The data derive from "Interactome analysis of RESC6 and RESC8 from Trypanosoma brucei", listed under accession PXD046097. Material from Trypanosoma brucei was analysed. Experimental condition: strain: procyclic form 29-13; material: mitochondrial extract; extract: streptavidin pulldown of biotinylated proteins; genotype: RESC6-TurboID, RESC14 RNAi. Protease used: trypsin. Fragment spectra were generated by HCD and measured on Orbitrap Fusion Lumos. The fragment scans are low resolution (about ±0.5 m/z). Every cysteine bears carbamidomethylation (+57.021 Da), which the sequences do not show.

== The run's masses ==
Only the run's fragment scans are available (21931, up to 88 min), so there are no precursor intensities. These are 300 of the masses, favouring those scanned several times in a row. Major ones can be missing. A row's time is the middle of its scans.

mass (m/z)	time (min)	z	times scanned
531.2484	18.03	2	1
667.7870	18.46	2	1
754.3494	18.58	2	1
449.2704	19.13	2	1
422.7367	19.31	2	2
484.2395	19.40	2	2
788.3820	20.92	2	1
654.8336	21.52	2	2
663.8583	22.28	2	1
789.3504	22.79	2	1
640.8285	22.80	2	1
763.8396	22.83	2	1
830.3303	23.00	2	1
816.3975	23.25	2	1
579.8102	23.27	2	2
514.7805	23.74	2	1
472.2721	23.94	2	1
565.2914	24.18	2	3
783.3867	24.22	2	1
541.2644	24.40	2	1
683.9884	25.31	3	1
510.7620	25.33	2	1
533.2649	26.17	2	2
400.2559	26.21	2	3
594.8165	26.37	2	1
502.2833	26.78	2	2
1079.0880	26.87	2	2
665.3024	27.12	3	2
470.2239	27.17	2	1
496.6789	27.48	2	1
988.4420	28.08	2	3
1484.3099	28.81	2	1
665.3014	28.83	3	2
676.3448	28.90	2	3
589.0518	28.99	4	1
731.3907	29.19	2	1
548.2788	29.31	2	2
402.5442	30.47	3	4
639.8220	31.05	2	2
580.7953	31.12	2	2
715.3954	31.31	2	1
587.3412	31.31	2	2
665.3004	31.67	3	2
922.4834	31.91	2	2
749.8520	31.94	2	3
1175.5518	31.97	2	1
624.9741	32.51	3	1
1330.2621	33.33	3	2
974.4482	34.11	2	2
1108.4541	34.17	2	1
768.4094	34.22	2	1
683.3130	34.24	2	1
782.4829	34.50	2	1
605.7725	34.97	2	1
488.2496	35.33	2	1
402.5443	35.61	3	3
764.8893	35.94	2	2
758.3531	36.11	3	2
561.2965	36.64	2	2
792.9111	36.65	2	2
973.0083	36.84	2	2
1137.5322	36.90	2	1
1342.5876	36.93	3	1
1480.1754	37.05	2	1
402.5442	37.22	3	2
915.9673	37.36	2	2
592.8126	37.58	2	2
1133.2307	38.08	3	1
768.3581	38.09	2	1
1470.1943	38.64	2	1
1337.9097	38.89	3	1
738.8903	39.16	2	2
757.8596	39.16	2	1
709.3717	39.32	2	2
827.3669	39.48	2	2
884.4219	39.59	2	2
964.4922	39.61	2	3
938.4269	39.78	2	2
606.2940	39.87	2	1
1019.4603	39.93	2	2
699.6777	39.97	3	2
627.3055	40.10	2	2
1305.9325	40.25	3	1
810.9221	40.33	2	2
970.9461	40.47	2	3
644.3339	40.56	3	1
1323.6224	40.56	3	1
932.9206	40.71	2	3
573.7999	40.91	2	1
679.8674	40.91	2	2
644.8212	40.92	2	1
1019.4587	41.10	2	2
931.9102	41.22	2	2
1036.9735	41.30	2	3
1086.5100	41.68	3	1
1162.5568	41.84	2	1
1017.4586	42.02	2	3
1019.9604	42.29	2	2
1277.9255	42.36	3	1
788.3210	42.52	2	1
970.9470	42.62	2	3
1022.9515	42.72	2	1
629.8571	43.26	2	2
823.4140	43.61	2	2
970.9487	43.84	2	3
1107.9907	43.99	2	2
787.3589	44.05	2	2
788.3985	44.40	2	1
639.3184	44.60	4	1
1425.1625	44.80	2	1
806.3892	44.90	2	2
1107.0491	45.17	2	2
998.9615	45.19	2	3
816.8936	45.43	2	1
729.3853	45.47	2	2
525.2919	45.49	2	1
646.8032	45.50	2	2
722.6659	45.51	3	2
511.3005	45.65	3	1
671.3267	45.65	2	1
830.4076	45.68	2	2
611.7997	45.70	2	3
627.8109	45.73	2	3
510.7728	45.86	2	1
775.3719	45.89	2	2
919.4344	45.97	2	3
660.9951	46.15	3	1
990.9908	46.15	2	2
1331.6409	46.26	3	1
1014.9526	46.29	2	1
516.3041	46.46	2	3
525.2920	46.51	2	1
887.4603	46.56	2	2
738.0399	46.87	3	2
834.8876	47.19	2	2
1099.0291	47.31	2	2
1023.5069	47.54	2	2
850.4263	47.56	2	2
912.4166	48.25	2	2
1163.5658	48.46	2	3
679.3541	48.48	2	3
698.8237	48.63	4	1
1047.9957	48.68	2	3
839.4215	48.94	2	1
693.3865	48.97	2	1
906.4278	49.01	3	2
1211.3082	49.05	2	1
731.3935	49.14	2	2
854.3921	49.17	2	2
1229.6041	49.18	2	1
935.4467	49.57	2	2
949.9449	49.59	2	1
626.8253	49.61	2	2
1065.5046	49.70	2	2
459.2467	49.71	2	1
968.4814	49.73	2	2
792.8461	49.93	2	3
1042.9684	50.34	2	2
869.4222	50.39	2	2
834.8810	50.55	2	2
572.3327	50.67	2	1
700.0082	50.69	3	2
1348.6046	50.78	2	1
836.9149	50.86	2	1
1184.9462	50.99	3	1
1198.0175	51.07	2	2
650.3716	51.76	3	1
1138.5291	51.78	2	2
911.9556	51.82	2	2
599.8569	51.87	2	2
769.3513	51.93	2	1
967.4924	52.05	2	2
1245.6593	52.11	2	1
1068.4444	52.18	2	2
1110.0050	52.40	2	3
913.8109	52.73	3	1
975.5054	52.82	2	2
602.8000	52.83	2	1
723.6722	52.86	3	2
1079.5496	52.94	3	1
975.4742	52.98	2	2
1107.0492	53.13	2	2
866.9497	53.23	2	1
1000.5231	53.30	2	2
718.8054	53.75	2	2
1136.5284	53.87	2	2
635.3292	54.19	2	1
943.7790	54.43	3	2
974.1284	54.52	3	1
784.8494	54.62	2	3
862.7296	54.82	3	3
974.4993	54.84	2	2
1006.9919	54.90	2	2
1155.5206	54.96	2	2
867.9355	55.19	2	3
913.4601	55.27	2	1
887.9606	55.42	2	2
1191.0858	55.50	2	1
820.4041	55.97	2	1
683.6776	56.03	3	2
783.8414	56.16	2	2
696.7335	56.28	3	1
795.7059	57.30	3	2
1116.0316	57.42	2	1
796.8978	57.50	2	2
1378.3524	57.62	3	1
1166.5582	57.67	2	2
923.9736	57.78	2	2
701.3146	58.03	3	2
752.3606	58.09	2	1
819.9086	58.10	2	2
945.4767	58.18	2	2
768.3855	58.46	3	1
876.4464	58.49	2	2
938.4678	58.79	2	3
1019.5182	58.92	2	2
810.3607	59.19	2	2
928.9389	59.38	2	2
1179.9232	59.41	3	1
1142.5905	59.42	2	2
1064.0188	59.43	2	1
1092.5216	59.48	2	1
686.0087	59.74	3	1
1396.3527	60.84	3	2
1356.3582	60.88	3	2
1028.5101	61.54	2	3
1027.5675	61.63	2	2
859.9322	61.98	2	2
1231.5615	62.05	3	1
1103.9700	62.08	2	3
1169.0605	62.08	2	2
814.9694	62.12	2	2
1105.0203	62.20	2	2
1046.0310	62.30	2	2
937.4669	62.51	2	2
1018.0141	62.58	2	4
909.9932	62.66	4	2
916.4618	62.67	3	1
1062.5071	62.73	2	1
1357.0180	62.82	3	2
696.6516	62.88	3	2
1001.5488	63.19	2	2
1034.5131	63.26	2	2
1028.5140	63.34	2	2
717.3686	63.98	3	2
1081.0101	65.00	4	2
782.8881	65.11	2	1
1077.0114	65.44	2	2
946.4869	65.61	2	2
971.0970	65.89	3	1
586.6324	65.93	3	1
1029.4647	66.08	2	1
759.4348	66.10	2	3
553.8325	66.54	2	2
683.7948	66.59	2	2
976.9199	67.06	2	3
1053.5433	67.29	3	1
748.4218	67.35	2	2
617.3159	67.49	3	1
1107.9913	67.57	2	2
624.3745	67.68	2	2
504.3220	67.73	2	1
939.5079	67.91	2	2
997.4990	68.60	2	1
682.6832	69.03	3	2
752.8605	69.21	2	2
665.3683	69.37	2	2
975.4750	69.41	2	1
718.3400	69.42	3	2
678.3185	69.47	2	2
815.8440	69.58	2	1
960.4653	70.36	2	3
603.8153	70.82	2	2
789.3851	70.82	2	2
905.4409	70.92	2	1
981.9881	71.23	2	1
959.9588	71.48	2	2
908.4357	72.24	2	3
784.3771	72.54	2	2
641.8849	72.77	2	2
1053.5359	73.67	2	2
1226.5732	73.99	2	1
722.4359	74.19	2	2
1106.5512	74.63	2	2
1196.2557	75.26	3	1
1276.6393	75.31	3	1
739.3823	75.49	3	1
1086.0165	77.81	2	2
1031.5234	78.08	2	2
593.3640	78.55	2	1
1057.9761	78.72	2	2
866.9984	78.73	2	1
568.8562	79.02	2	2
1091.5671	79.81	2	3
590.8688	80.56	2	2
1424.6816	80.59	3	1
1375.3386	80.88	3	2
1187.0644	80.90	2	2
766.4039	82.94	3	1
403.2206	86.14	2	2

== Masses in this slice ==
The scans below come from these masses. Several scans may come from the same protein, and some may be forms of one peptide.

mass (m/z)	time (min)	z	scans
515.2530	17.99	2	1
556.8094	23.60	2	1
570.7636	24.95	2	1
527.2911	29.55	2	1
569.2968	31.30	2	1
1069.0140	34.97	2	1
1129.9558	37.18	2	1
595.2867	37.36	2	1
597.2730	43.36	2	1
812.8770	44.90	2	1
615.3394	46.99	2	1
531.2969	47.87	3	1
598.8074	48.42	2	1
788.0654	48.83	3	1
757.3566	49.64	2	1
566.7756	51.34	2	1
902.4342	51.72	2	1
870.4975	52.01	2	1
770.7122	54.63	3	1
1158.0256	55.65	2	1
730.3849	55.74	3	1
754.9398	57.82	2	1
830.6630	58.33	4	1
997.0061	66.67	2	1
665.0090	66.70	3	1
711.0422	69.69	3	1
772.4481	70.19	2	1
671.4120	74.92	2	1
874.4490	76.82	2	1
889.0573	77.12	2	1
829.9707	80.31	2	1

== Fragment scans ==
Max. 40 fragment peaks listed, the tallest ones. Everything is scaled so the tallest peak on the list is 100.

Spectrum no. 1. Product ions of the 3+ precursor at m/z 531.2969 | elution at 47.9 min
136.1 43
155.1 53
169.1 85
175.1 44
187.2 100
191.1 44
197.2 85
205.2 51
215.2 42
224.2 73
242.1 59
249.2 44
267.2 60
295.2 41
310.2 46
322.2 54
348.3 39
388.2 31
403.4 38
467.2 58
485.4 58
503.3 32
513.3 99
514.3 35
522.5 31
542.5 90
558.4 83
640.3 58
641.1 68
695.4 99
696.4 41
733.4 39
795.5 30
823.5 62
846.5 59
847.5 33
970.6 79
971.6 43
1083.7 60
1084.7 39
Assignment: GPSAPVLFQHGLVNR (prob. 99%)
Fragment matches: 695.4 [y(6)] | 542.5 [y(9)++] | 558.4 [y(5)] | 970.6 [y(8)] | 224.2 [b(3)-H2O] | 823.5 [y(7)] | 1083.7 [y(9)] | 242.1 [b(3)] | 640.3 [y(11)++] | 155.1 [b(2)] | 175.1 [y(1)] | 971.6 [y(8) M+1] | 696.4 [y(6) M+1] | 295.2 [b(4)-H2O] | 1084.7 [y(9) M+1] | 388.2 [y(3)]

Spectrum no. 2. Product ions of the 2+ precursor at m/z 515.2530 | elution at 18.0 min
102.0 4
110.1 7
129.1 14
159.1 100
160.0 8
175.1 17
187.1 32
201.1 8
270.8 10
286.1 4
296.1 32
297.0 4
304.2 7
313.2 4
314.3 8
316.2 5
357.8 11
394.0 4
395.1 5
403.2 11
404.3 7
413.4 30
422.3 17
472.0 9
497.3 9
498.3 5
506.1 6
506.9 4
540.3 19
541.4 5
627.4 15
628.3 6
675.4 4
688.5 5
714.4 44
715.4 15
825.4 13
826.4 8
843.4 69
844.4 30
Assignment: SVESSHVER (prob. 99%)
Fragment matches: 159.1 [a(2)] | 843.4 [y(7)] | 714.4 [y(6)] | 187.1 [b(2)] | 413.4 [y(7)-H2O++] | 844.4 [y(7) M+1] | 540.3 [y(4)] | 422.3 [y(7)++] | 175.1 [y(1)] | 627.4 [y(5) or b(6)] | 715.4 [y(6) M+1] | 825.4 [y(7)-H2O] | 403.2 [y(3) or b(4)] | 357.8 [y(6)++] | 270.8 [y(4)++] | 472.0 [y(8)++] | 304.2 [y(2)] | 110.1 [imm H] | 316.2 [b(3)] | 541.4 [y(4) M+1] | 286.1 [y(2)-H2O]

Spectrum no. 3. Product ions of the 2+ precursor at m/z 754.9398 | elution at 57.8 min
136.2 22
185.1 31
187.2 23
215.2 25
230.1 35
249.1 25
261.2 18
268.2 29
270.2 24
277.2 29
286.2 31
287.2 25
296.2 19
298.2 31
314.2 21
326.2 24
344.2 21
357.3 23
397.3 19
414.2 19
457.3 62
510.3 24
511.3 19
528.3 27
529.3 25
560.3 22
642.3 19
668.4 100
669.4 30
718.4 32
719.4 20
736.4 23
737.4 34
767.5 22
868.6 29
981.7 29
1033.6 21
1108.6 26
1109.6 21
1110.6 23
Assignment: ALTLELTVPNPVNK (prob. 99%)
Fragment matches: 668.4 [y(6)] | 457.3 [y(4)] | 286.2 [b(3)] | 185.1 [b(2)] | 669.4 [y(6) M+1] | 868.6 [y(8)] | 268.2 [b(3)-H2O] | 981.7 [y(9)] | 528.3 [b(5)] | 510.3 [b(5)-H2O] | 1110.6 [y(10)] | 767.5 [y(7)] | 261.2 [y(2)]

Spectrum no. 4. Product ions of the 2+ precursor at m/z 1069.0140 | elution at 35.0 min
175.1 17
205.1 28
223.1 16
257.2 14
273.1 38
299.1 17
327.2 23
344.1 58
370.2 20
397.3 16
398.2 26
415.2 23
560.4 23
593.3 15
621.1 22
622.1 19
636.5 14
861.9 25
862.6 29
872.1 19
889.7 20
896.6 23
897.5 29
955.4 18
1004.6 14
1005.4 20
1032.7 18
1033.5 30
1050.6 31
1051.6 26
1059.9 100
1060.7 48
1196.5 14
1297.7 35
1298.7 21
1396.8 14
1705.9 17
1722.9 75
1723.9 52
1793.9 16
Assignment: SANAAPTQVTYHQAMNAYAK (prob. 90%)
Fragment matches: 1059.9 [p-H2O++] | 1722.9 [y(15)] | 344.1 [b(4)] | 1723.9 [y(15) M+1] | 273.1 [b(3)] | 1297.7 [y(11)] | 1033.5 [y(9)] | 897.5 [y(16)++] | 398.2 [b(5)-NH3] | 861.9 [y(15)++] | 327.2 [b(4)-NH3] | 415.2 [b(5)] | 896.6 [y(8)] | 1298.7 [y(11) M+1] | 1705.9 [y(15)-NH3] | 1793.9 [y(16)] | 397.3 [b(5)-H2O] | 1396.8 [y(12)] | 1196.5 [y(10)]

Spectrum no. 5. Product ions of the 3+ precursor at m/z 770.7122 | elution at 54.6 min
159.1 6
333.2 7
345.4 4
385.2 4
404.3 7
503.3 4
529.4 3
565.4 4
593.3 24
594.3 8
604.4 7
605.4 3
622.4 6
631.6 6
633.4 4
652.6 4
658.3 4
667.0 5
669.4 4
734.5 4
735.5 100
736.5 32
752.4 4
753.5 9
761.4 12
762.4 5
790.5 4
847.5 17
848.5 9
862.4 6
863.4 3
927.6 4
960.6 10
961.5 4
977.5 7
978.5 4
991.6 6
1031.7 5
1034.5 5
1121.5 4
Assignment: no confident match

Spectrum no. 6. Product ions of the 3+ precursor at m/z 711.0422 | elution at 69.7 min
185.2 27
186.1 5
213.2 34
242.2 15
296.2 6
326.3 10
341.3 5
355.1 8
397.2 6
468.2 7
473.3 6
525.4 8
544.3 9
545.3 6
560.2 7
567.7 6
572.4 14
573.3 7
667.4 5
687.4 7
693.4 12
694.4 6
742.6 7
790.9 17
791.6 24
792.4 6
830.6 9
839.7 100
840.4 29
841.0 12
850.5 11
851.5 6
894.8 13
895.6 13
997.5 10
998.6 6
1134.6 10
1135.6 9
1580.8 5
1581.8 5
Assignment: VLLQPPSFDHFYDVLQGR (prob. 99%)
Fragment matches: 839.7 [y(14)++] | 213.2 [b(2)] | 185.2 [a(2)] | 790.9 [y(13)++] | 572.4 [y(5)] | 894.8 [y(15)-H2O++ or y(15)-NH3++] | 850.5 [y(7)] | 1134.6 [y(9) or b(10)] | 326.3 [b(3)] | 997.5 [y(8) or b(9)] | 742.6 [y(12)++] | 687.4 [y(6)] | 573.3 [y(5) M+1] | 560.2 [y(14)+++] | 851.5 [y(7) M+1] | 473.3 [y(4)] | 1581.8 [y(13) M+1] | 1580.8 [y(13)]

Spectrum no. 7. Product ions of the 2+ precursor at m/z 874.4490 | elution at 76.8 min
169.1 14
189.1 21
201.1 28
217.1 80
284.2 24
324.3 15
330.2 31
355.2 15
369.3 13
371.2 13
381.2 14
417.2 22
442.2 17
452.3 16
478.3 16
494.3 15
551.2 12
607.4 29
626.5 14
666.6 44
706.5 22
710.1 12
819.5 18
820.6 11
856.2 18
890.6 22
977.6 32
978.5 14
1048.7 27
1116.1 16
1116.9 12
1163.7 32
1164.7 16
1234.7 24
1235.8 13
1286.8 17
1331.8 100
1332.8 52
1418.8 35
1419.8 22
Assignment: SEISPADASALVESLMK (prob. 99%)
Fragment matches: 1331.8 [y(13)] | 217.1 [b(2)] | 1332.8 [y(13) M+1] | 666.6 [y(13)++] | 1418.8 [y(14)] | 977.6 [y(9)] | 1163.7 [y(11)] | 330.2 [b(3)] | 607.4 [y(5)] | 1048.7 [y(10)] | 1234.7 [y(12)] | 417.2 [b(4)] | 706.5 [y(6)] | 890.6 [y(8)] | 1419.8 [y(14) M+1] | 189.1 [a(2)] | 819.5 [y(7)] | 1164.7 [y(11) M+1] | 478.3 [y(4)] | 978.5 [y(9) M+1] | 1235.8 [y(12) M+1] | 710.1 [y(14)++] | 820.6 [y(7) M+1]

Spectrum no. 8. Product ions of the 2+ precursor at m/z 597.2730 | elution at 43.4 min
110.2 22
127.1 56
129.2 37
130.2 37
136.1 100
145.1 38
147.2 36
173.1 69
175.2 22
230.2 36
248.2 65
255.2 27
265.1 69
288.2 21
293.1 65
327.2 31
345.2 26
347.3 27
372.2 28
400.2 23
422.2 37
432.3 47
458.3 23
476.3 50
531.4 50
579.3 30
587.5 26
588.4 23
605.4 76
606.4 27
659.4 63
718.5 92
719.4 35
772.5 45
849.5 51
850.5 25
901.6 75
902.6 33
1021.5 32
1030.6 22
Assignment: GDGDMLEEVTK (prob. 99%)
Fragment matches: 718.5 [y(6)] | 605.4 [y(5)] | 173.1 [b(2)] | 248.2 [y(2)] | 849.5 [y(7)] | 476.3 [y(4)] | 145.1 [a(2)] | 129.2 [y(1)-H2O] | 147.2 [y(1)] | 230.2 [b(3)] | 719.4 [y(6) M+1] | 1021.5 [y(9)] | 327.2 [b(4)-H2O] | 347.3 [y(3)] | 606.4 [y(5) M+1] | 345.2 [b(4)] | 850.5 [y(7) M+1] | 458.3 [b(5)-H2O or y(4)-H2O]

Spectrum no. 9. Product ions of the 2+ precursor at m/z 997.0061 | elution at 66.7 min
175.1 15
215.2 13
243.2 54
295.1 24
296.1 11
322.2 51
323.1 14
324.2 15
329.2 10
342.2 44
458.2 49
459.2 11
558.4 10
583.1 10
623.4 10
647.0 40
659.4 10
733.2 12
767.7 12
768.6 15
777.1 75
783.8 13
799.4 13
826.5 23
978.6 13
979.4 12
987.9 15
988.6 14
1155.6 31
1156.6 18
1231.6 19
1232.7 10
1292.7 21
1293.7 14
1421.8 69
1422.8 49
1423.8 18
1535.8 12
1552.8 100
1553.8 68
Assignment: ELVVPYHCGGIALFDFR (prob. 99%)
Fragment matches: 1552.8 [y(13)] | 777.1 [y(13)++] | 1553.8 [y(13) M+1] | 243.2 [b(2)] | 322.2 [y(2)] | 342.2 [b(3)] | 647.0 [y(11)++] | 1155.6 [y(10)] | 826.5 [y(14)++] | 1292.7 [y(11)] | 1156.6 [y(10) M+1] | 324.2 [b(3)-H2O] | 987.9 [p-H2O++] | 768.6 [y(6)] | 175.1 [y(1)] | 1293.7 [y(11) M+1] | 978.6 [y(9)-NH3] | 215.2 [a(2)] | 1535.8 [y(13)-NH3]

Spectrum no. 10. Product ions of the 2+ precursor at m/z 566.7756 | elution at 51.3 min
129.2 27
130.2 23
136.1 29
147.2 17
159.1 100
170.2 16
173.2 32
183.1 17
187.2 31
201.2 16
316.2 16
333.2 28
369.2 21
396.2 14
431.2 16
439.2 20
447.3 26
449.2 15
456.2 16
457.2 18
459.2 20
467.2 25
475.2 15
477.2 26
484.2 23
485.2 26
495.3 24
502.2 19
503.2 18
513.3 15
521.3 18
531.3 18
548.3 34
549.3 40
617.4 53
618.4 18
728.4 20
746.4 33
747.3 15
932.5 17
Assignment: EAWEGLNWK (prob. 99%)
Fragment matches: 159.1 [imm W] | 617.4 [y(5)] | 746.4 [y(6)] | 173.2 [a(2)] | 333.2 [y(2)] | 129.2 [y(1)-H2O] | 447.3 [y(3)] | 369.2 [b(3)-H2O] | 728.4 [y(6)-H2O] | 502.2 [y(8)++] | 618.4 [y(5) M+1] | 147.2 [y(1)] | 183.1 [b(2)-H2O] | 932.5 [y(7)] | 316.2 [y(2)-NH3] | 201.2 [b(2)] | 747.3 [y(6) M+1]

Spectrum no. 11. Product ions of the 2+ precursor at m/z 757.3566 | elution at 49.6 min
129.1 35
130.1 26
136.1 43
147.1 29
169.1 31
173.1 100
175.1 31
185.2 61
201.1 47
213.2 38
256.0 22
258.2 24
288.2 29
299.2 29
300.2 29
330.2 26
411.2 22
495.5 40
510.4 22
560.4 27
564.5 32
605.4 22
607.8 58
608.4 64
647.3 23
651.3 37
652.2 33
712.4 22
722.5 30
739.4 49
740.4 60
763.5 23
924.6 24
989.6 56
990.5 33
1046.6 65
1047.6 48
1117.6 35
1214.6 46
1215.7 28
Assignment: TVEEMYNCLVQK (prob. 90%)
Fragment matches: 173.1 [a(2)] | 201.1 [b(2)] | 136.1 [imm Y] | 129.1 [y(1)-H2O] | 147.1 [y(1)] | 330.2 [b(3)] | 924.6 [y(7)] | 258.2 [y(2)-NH3] | 647.3 [y(5)]

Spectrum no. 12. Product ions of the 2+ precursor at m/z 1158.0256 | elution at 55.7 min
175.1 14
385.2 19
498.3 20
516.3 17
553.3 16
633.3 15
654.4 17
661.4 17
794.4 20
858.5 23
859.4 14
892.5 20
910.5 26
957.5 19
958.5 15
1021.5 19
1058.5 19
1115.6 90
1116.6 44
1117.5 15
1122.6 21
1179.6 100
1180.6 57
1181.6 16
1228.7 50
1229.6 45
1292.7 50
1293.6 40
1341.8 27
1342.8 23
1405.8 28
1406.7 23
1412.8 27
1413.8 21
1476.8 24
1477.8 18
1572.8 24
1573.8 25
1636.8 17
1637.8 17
Assignment: IGTEDYCALLGTYGM[Oxidation]TSQYR (prob. 99%)
Fragment matches: 1179.6 [y(10)] | 1180.6 [y(10) M+1] | 1292.7 [y(11)] | 1293.6 [y(11) M+1] | 1405.8 [y(12)] | 910.5 [b(8)] | 1476.8 [y(13)] | 858.5 [y(7)] | 1406.7 [y(12) M+1] | 1122.6 [y(9)] | 892.5 [b(8)-H2O] | 498.3 [b(5)-H2O] | 1021.5 [y(8)] | 1477.8 [y(13) M+1] | 661.4 [b(6)-H2O] | 516.3 [b(5)] | 1637.8 [y(14) M+1] | 1636.8 [y(14)] | 654.4 [y(5)] | 553.3 [y(4)] | 175.1 [y(1)] | 859.4 [y(7) M+1]

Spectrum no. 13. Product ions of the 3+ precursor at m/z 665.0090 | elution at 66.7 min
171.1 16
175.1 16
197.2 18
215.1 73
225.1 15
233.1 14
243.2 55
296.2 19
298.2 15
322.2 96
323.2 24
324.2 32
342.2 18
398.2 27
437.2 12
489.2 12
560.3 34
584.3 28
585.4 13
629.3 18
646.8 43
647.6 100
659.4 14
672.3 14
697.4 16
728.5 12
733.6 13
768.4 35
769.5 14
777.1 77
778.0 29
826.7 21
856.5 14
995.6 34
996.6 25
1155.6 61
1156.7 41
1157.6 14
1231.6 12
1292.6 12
Same neutral mass as scan 9, in a different charge state and at about the same time. Shared peaks include that scan's y(1), y(2), y(6), y(10), y(11), y(11)++, y(13)++ and y(14)++.
Assignment: ELVVPYHCGGIALFDFR (prob. 99%)
Fragment matches: 322.2 [y(2)] | 777.1 [y(13)++] | 215.1 [a(2)] | 1155.6 [y(10)] | 243.2 [b(2)] | 646.8 [y(11)++] | 1156.7 [y(10) M+1] | 768.4 [y(6)] | 995.6 [y(9)] | 324.2 [b(3)-H2O] | 584.3 [y(4)] | 996.6 [y(9) M+1] | 826.7 [y(14)++] | 342.2 [b(3)] | 175.1 [y(1)] | 697.4 [y(5)] | 225.1 [b(2)-H2O] | 769.5 [y(6) M+1] | 659.4 [p-H2O+++] | 585.4 [y(4) M+1] | 728.5 [y(12)++] | 1292.6 [y(11)] | 437.2 [y(3)]

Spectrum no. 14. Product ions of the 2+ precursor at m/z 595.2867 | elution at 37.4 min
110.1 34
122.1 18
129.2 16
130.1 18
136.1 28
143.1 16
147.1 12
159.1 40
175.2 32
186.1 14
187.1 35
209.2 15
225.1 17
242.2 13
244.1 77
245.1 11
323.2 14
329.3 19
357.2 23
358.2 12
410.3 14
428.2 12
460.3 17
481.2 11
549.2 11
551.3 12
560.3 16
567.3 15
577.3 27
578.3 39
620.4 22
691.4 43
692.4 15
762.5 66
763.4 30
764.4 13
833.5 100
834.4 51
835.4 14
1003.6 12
Assignment: DAGLAAACGLDR (prob. 99%)
Fragment matches: 833.5 [y(8)] | 244.1 [b(3)] | 762.5 [y(7)] | 834.4 [y(8) M+1] | 691.4 [y(6)] | 159.1 [a(2)] | 187.1 [b(2)] | 175.2 [y(1)] | 763.4 [y(7) M+1] | 357.2 [b(4)] | 620.4 [y(5)] | 329.3 [a(4)] | 460.3 [y(4)] | 692.4 [y(6) M+1] | 410.3 [b(5)-H2O] | 428.2 [b(5)] | 1003.6 [y(10)] | 481.2 [b(6)-H2O]

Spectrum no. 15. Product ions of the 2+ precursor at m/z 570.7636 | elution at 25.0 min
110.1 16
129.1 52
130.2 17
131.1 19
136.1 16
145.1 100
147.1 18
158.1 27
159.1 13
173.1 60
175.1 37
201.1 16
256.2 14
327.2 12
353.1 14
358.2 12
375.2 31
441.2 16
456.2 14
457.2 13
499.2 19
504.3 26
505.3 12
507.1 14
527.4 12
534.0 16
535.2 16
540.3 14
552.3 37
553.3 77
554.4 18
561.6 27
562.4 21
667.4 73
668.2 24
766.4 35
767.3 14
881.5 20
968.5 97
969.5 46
Assignment: TASDVYEAER (prob. 99%)
Fragment matches: 145.1 [a(2)] | 968.5 [y(8)] | 667.4 [y(5)] | 173.1 [b(2)] | 969.5 [y(8) M+1] | 175.1 [y(1)] | 766.4 [y(6)] | 375.2 [y(3)] | 158.1 [y(1)-NH3] | 504.3 [y(4)] | 668.2 [y(5) M+1] | 881.5 [y(7)] | 441.2 [y(7)++] | 136.1 [imm Y] | 456.2 [b(5)-H2O] | 767.3 [y(6) M+1] | 358.2 [y(3)-NH3] | 505.3 [y(4) M+1]

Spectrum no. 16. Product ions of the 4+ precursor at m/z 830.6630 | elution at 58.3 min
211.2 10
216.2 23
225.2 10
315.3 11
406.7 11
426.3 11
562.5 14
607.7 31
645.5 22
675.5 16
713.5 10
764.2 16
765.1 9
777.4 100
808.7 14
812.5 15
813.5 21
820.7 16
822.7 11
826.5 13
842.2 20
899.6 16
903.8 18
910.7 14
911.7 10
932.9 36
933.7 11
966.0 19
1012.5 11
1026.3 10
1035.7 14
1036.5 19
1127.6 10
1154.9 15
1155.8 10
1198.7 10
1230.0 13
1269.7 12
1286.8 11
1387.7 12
Assignment: TNPLVSHLSCYDIHGVTGVAADLSHICSPAK (prob. 99%)
Fragment matches: 932.9 [y(26)+++] | 607.7 [y(18)+++] | 216.2 [b(2)] | 645.5 [y(19)+++ or b(18)-H2O+++] | 813.5 [y(16)++] | 842.2 [y(17)++] | 903.8 [y(25)+++] | 675.5 [y(6)] | 899.6 [y(8)] | 764.2 [y(15)++] | 812.5 [y(7)] | 1154.9 [b(22)++] | 1035.7 [y(29)+++] | 910.7 [y(18)++] | 562.5 [y(5)] | 826.5 [p-H2O++++] | 1230.0 [y(23)++] | 1269.7 [y(12)] | 1387.7 [b(12)] | 1012.5 [y(9)] | 426.3 [b(4)] | 406.7 [y(7)++] | 315.3 [y(3)] | 1127.6 [y(10)] | 1026.3 [b(19)++] | 713.5 [y(14)++] | 1198.7 [y(11)]

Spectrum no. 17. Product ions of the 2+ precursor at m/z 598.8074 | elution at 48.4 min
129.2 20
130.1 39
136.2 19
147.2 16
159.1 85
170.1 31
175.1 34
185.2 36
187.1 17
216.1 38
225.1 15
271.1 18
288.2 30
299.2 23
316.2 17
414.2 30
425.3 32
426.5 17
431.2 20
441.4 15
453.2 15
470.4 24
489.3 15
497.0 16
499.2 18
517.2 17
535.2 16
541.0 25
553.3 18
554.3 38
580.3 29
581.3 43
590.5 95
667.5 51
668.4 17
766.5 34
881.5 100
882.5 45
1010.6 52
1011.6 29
Assignment: WEDVLEHIR (prob. 99%)
Fragment matches: 881.5 [y(7)] | 1010.6 [y(8)] | 667.5 [y(5)] | 882.5 [y(7) M+1] | 554.3 [y(4)] | 766.5 [y(6)] | 175.1 [y(1)] | 425.3 [y(3)] | 288.2 [y(2) or a(2)] | 414.2 [b(3)-NH3] | 1011.6 [y(8) M+1] | 299.2 [b(2)-NH3] | 431.2 [b(3)] | 316.2 [b(2)] | 668.4 [y(5) M+1] | 497.0 [y(8)-H2O++] | 441.4 [y(7)++]

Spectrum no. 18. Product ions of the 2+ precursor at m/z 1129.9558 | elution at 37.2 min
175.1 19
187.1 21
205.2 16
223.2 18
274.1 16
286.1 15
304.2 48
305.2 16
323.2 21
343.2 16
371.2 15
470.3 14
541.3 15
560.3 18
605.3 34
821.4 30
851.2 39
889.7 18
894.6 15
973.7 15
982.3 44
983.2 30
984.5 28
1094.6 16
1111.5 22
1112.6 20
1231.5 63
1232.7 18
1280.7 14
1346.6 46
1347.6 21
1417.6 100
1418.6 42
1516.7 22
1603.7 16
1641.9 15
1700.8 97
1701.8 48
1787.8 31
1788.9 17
Assignment: DGLGESPSVADSCYSEGEDER (prob. 99%)
Fragment matches: 1417.6 [y(12)] | 1700.8 [y(15)] | 1231.5 [y(10)] | 1701.8 [y(15) M+1] | 304.2 [y(2)] | 1346.6 [y(11)] | 1418.6 [y(12) M+1] | 851.2 [y(15)++] | 605.3 [y(5)] | 1787.8 [y(16)] | 821.4 [y(7)] | 984.5 [y(8)] | 1516.7 [y(13)] | 1347.6 [y(11) M+1] | 175.1 [y(1)] | 1232.7 [y(10) M+1] | 1788.9 [y(16) M+1] | 1603.7 [y(14)] | 343.2 [b(4)] | 286.1 [b(3)] | 894.6 [y(16)++] | 541.3 [b(6)-H2O]

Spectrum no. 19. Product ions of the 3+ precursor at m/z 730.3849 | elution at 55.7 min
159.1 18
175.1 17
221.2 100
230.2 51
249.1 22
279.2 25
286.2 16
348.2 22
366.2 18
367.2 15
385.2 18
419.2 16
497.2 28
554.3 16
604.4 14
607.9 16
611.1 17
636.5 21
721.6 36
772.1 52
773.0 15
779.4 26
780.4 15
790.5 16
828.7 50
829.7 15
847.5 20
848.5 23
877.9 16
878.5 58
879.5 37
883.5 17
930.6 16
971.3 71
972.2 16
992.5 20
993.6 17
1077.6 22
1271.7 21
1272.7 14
Assignment: TFGEVITGLGHFNDLEGVKR (prob. 99%)
Fragment matches: 221.2 [a(2)] | 971.3 [y(18)++] | 772.1 [y(14)++] | 230.2 [y(4)++] | 828.7 [y(15)++] | 721.6 [y(13)++] | 249.1 [b(2)] | 1077.6 [y(9)] | 636.5 [y(11)++] | 1271.7 [y(11)] | 385.2 [y(3)-NH3] | 175.1 [y(1)] | 877.9 [y(16)++] | 607.9 [y(10)++] | 286.2 [y(2)-NH3] | 930.6 [y(8)] | 1272.7 [y(11) M+1]

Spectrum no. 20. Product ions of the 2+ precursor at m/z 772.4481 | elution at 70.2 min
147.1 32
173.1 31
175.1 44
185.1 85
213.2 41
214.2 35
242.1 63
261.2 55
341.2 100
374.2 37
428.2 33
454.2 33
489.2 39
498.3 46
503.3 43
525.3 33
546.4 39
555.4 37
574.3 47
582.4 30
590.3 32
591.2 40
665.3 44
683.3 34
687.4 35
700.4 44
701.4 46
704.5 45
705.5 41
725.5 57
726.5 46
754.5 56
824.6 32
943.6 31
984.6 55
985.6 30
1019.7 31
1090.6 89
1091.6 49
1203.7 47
Assignment: VLQIFQQLAEINK (prob. 99%)
Fragment matches: 341.2 [b(3)] | 1090.6 [y(9)] | 185.1 [a(2)] | 261.2 [y(2)] | 1091.6 [y(9) M+1] | 1203.7 [y(10)] | 574.3 [y(5)] | 503.3 [y(4)] | 213.2 [b(2)] | 374.2 [y(3)] | 687.4 [y(6)] | 454.2 [b(4)] | 147.1 [y(1)] | 943.6 [y(8)]

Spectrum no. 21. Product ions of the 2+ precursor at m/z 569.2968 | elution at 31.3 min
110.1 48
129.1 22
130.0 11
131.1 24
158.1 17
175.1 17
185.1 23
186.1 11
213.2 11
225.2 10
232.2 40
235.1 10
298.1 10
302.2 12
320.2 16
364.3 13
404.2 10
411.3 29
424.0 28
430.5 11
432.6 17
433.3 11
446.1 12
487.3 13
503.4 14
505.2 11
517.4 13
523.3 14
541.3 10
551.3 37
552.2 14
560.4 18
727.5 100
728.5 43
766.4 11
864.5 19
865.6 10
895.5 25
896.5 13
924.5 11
Assignment: LCHPLLGDGR (prob. 99%)
Fragment matches: 727.5 [y(7)] | 110.1 [imm H] | 728.5 [y(7) M+1] | 232.2 [y(2)] | 411.3 [b(3)] | 864.5 [y(8)] | 560.4 [p-H2O++] | 175.1 [y(1)] | 517.4 [y(5)] | 364.3 [y(7)++] | 865.6 [y(8) M+1] | 404.2 [y(4)]

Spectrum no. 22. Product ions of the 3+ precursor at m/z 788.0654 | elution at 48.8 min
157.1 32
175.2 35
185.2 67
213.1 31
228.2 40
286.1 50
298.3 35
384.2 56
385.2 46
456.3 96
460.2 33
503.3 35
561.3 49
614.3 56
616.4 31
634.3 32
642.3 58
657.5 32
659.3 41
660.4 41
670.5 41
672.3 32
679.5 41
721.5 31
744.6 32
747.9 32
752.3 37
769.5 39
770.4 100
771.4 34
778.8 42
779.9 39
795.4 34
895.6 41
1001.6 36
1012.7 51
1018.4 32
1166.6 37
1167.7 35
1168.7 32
Assignment: none found

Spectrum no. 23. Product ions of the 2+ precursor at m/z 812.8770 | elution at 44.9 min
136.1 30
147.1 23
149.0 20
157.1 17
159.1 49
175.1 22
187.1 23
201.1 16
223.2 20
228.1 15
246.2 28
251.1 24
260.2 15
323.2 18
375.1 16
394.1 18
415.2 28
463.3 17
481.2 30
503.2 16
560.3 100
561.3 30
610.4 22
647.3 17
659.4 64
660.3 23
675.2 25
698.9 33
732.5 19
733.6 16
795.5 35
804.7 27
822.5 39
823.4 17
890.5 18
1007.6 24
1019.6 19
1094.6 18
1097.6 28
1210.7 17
Assignment: NYHLSTWIESCSK (prob. 99%)
Fragment matches: 159.1 [imm W] | 481.2 [y(4)] | 136.1 [imm Y] | 1097.6 [y(9)] | 415.2 [b(3)] | 804.7 [p-NH3++] | 147.1 [y(1)] | 610.4 [y(5)] | 394.1 [y(3)] | 463.3 [y(4)-H2O] | 1210.7 [y(10)] | 260.2 [b(2)-H2O]

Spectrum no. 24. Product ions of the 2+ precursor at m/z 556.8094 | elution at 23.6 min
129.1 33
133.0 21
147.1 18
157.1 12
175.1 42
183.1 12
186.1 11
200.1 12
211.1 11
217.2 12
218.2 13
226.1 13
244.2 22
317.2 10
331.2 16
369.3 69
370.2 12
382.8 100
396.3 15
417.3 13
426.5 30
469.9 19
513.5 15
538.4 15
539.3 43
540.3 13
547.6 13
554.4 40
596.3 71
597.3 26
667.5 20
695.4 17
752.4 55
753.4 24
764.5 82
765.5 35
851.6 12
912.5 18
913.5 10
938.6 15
Assignment: SSSSPLGKPPR (prob. 99%)
Fragment matches: 382.8 [y(7)++] | 764.5 [y(7)] | 369.3 [y(3)] | 175.1 [b(2) or y(1)] | 554.4 [y(5)] | 765.5 [y(7) M+1] | 426.5 [y(8)++] | 244.2 [b(3)-H2O] | 667.5 [y(6)] | 469.9 [y(9)++ or b(10)++] | 147.1 [a(2)] | 331.2 [b(4)-H2O] | 513.5 [y(10)++] | 938.6 [y(9)] | 417.3 [y(8)-H2O++] | 370.2 [y(3) M+1] | 851.6 [y(8)] | 157.1 [b(2)-H2O or y(1)-H2O]

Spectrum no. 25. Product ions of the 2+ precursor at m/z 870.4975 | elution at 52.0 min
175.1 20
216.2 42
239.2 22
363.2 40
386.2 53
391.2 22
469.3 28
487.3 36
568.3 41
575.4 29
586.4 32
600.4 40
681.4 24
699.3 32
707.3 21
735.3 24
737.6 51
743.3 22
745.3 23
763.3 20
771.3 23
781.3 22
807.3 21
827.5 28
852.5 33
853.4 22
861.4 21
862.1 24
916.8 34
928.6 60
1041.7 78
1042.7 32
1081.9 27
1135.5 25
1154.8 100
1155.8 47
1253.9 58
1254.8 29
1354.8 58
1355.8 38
Assignment: TFHTVIITNIPQISR (prob. 99%)
Fragment matches: 1154.8 [y(10)] | 1041.7 [y(9)] | 928.6 [y(8)] | 1354.8 [y(12)] | 1253.9 [y(11)] | 386.2 [b(3)] | 1155.8 [y(10) M+1] | 568.3 [b(5)-H2O] | 600.4 [y(5)] | 1355.8 [y(12) M+1] | 487.3 [b(4)] | 1042.7 [y(9) M+1] | 586.4 [b(5)] | 699.3 [b(6)] | 1254.8 [y(11) M+1] | 469.3 [b(4)-H2O] | 827.5 [y(7)] | 681.4 [b(6)-H2O] | 861.4 [p-H2O++] | 175.1 [y(1)]

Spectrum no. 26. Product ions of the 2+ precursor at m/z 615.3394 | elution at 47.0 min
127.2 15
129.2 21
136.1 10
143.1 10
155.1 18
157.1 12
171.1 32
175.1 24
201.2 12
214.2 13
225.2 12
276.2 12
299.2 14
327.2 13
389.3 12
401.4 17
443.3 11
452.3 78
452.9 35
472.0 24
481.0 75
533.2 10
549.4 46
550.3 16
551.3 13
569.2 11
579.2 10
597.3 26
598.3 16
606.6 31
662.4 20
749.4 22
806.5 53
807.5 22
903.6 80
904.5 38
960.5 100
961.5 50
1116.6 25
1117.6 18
Assignment: IGVGPGSICITR (prob. 99%)
Fragment matches: 960.5 [y(9)] | 903.6 [y(8)] | 452.3 [y(8)++] | 481.0 [y(9)++] | 806.5 [y(7)] | 961.5 [y(9) M+1] | 549.4 [y(4)] | 904.5 [y(8) M+1] | 171.1 [b(2)] | 606.6 [p-H2O++] | 1116.6 [y(11)] | 175.1 [y(1)] | 807.5 [y(7) M+1] | 749.4 [y(6)] | 662.4 [y(5)] | 1117.6 [y(11) M+1] | 299.2 [a(4)] | 327.2 [b(4)] | 157.1 [y(1)-H2O] | 276.2 [y(2)] | 389.3 [y(3)] | 443.3 [y(8)-H2O++] | 143.1 [a(2)]

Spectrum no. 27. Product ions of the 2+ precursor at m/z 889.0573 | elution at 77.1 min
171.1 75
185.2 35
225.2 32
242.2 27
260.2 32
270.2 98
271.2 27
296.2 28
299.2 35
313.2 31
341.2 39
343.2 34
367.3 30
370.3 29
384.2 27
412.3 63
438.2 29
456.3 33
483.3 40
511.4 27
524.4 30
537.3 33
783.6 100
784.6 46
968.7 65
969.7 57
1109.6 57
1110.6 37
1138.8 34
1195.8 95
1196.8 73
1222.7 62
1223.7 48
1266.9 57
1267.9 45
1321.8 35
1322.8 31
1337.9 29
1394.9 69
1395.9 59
Assignment: VAVLGAAGGIGQPLSLILK (prob. 99%)
Fragment matches: 783.6 [y(7)] | 270.2 [b(3)] | 1195.8 [y(12)] | 171.1 [b(2)] | 1196.8 [y(12) M+1] | 1394.9 [y(15)] | 968.7 [y(9)] | 1395.9 [y(15) M+1] | 1266.9 [y(13)] | 784.6 [y(7) M+1] | 1267.9 [y(13) M+1] | 1138.8 [y(11)] | 260.2 [y(2)] | 1337.9 [y(14)] | 242.2 [a(3) or y(2)-H2O] | 511.4 [b(6)]

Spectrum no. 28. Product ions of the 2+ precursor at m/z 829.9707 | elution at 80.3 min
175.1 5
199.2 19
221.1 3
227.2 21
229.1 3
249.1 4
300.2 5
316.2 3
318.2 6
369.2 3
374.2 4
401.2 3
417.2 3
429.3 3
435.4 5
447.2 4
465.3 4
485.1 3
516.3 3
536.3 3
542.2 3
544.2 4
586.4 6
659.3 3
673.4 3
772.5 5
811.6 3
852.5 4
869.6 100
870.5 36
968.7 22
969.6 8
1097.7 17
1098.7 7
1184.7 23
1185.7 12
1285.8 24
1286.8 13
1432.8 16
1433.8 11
Assignment: LLFTSEVPWGQLLR (prob. 99%)
Fragment matches: 869.6 [y(7)] | 870.5 [y(7) M+1] | 1285.8 [y(11)] | 1184.7 [y(10)] | 968.7 [y(8)] | 227.2 [b(2)] | 199.2 [a(2)] | 1097.7 [y(9)] | 1432.8 [y(12)] | 1286.8 [y(11) M+1] | 1185.7 [y(10) M+1] | 1433.8 [y(12) M+1] | 969.6 [y(8) M+1] | 1098.7 [y(9) M+1] | 586.4 [y(5)] | 175.1 [y(1)] | 435.4 [y(7)++] | 852.5 [y(7)-NH3] | 374.2 [b(3)] | 447.2 [a(4)] | 673.4 [b(6)-H2O] | 401.2 [y(3)] | 485.1 [y(8)++]

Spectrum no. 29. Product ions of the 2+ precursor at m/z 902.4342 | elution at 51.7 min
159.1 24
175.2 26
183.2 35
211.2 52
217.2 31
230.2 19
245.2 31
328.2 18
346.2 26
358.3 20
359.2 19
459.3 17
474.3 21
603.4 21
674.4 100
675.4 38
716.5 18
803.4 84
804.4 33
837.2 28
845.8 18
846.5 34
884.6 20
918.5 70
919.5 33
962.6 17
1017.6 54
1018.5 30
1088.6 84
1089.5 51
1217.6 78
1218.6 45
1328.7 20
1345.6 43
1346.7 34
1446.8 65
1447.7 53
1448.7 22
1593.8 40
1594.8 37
Assignment: LPFTQEAVDEPSWER (prob. 99%)
Fragment matches: 674.4 [y(5)] | 1088.6 [y(9)] | 803.4 [y(6)] | 1217.6 [y(10)] | 918.5 [y(7)] | 1446.8 [y(12)] | 1017.6 [y(8)] | 1447.7 [y(12) M+1] | 211.2 [b(2)] | 1089.5 [y(9) M+1] | 1218.6 [y(10) M+1] | 1345.6 [y(11)] | 1593.8 [y(13)] | 675.4 [y(5) M+1] | 1594.8 [y(13) M+1] | 183.2 [a(2)] | 1346.7 [y(11) M+1] | 804.4 [y(6) M+1] | 919.5 [y(7) M+1] | 1018.5 [y(8) M+1] | 837.2 [y(14)-H2O++] | 175.2 [y(1)] | 159.1 [imm W] | 358.3 [b(3)] | 1328.7 [y(11)-NH3] | 716.5 [b(6)] | 845.8 [y(14)++] | 459.3 [b(4)]

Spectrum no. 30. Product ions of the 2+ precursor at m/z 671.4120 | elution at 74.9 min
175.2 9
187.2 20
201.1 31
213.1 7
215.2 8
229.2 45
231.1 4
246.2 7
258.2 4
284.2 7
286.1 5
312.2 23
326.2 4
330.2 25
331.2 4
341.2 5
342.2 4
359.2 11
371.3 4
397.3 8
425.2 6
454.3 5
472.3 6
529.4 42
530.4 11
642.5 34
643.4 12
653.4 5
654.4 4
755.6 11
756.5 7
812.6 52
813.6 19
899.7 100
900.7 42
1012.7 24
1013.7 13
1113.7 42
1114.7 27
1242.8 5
Assignment: VETLSGLIGIIAR (prob. 99%)
Fragment matches: 899.7 [y(9)] | 812.6 [y(8)] | 229.2 [b(2)] | 529.4 [y(5)] | 1113.7 [y(11)] | 900.7 [y(9) M+1] | 642.5 [y(6)] | 201.1 [a(2)] | 1114.7 [y(11) M+1] | 330.2 [b(3)] | 1012.7 [y(10)] | 312.2 [b(3)-H2O] | 1013.7 [y(10) M+1] | 643.4 [y(6) M+1] | 755.6 [y(7)] | 359.2 [y(3)] | 175.2 [y(1)] | 246.2 [y(2)] | 472.3 [y(4)] | 425.2 [b(4)-H2O] | 454.3 [y(4)-H2O] | 341.2 [y(3)-H2O] | 1242.8 [y(12)]

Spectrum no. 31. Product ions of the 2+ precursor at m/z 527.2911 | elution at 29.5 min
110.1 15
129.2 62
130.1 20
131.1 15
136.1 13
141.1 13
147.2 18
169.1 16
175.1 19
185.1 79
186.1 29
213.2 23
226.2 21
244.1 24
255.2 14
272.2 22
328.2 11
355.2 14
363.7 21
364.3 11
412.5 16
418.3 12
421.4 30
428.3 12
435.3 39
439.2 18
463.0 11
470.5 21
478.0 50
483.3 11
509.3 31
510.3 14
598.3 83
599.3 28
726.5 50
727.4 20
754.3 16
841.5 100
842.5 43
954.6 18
Assignment: VLDKYYPR (prob. 99%)
Fragment matches: 841.5 [y(6)] | 598.3 [y(4)] | 185.1 [a(2)] | 726.5 [y(5)] | 478.0 [y(7)++] | 842.5 [y(6) M+1] | 435.3 [y(3)] | 421.4 [y(6)++] | 599.3 [y(4) M+1] | 213.2 [b(2)] | 272.2 [y(2)] | 363.7 [y(5)++] | 727.4 [y(5) M+1] | 175.1 [y(1)] | 439.2 [b(4)-NH3] | 954.6 [y(7)] | 255.2 [y(2)-NH3] | 136.1 [imm Y] | 418.3 [y(3)-NH3] | 428.3 [a(4)] | 328.2 [b(3)]

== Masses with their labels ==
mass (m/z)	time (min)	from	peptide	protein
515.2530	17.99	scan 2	SVESSHVER	RNA pseudouridylate synthase protein, putative (Q38EM9)
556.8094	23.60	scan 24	SSSSPLGKPPR	RNA pseudouridylate synthase protein, putative (Q38EM9)
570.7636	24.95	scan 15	TASDVYEAER	Pentacotripeptide-repeat region of PRORP domain-containing protein (Q38DD7)
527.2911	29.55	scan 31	VLDKYYPR	Pentacotripeptide-repeat region of PRORP domain-containing protein (Q38DD7)
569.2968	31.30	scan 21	LCHPLLGDGR	RNA pseudouridylate synthase protein, putative (Q38EM9)
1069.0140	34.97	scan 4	SANAAPTQVTYHQAMNAYAK	Pentacotripeptide-repeat region of PRORP domain-containing protein (Q38DD7)
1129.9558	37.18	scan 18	DGLGESPSVADSCYSEGEDER	ATPase, putative (Q38AF7)
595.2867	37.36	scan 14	DAGLAAACGLDR	RNA pseudouridylate synthase protein, putative (Q38EM9)
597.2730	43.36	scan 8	GDGDMLEEVTK	Pentacotripeptide-repeat region of PRORP domain-containing protein (Q38DD7)
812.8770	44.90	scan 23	NYHLSTWIESCSK	RNA pseudouridylate synthase protein, putative (Q38EM9)
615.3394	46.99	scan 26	IGVGPGSICITR	Tb05.1P6.110
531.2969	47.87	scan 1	GPSAPVLFQHGLVNR	RNA pseudouridylate synthase protein, putative (Q38EM9)
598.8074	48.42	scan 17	WEDVLEHIR	RNA pseudouridylate synthase protein, putative (Q38EM9)
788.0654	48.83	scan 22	no label	-
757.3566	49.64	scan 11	TVEEMYNCLVQK	ATPase, putative (Q38AF7)
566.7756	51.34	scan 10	EAWEGLNWK	Tb05.1P6.110
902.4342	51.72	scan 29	LPFTQEAVDEPSWER	RNA pseudouridylate synthase protein, putative (Q38EM9)
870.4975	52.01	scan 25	TFHTVIITNIPQISR	ATPase, putative (Q38AF7)
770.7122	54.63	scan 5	no label	-
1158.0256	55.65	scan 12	IGTEDYCALLGTYGM[Oxidation]TSQYR	Pentacotripeptide-repeat region of PRORP domain-containing protein (Q38DD7)
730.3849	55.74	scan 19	TFGEVITGLGHFNDLEGVKR	Pentacotripeptide-repeat region of PRORP domain-containing protein (Q38DD7)
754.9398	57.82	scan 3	ALTLELTVPNPVNK	RNA editing complex protein MP46 (Q386L2)
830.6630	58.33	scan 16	TNPLVSHLSCYDIHGVTGVAADLSHICSPAK	Malate dehydrogenase (Q38BY9)
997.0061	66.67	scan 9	ELVVPYHCGGIALFDFR	ATPase, putative (Q38AF7)
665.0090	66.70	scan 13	ELVVPYHCGGIALFDFR	ATPase, putative (Q38AF7)
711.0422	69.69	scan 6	VLLQPPSFDHFYDVLQGR	RNA pseudouridylate synthase protein, putative (Q38EM9)
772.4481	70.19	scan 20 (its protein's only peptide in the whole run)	VLQIFQQLAEINK	Tb05.26K5.490 (rests on one peptide)
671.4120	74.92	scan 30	VETLSGLIGIIAR	RNA pseudouridylate synthase protein, putative (Q38EM9)
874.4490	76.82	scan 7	SEISPADASALVESLMK	Pentacotripeptide-repeat region of PRORP domain-containing protein (Q38DD7)
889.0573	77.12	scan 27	VAVLGAAGGIGQPLSLILK	Malate dehydrogenase (Q38BY9)
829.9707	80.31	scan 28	LLFTSEVPWGQLLR	ATPase, putative (Q38AF7)

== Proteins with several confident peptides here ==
- Scans 1, 2, 6, 14, 17, 21, 23, 24, 29 and 30: 10 peptides of RNA pseudouridylate synthase protein, putative (Tb09.160.5220, Q38EM9). These scans cover residues 268-282, 355-366, 404-412, 507-517, 703-720, 735-743, 782-807, 1031-1045 and 1181-1190 of its 1279 residues.
- Scans 4, 7, 8, 12, 15, 19 and 31: 7 peptides of Pentacotripeptide-repeat region of PRORP domain-containing protein (Tb09.211.3720, Q38DD7). These scans cover residues 103-119, 210-229, 265-275, 302-311, 453-460, 619-638 and 750-769 of its 1022 residues.
- Scans 9, 11, 13, 18, 25 and 28: 5 peptides of ATPase, putative (Tb10.6k15.2460, Q38AF7). These scans cover residues 20-31, 335-351, 368-382 and 405-439 of its 492 residues.
- Scans 10 and 26: 2 peptides of Inosine-5'-monophosphate dehydrogenase (Tb05.1P6.110, Q57ZS7). These scans cover residues 113-121 and 310-321 of its 491 residues.
- Scans 16 and 27: 2 peptides of Malate dehydrogenase (Tb10.70.5110, Q38BY9). These scans cover residues 11-60 of its 318 residues.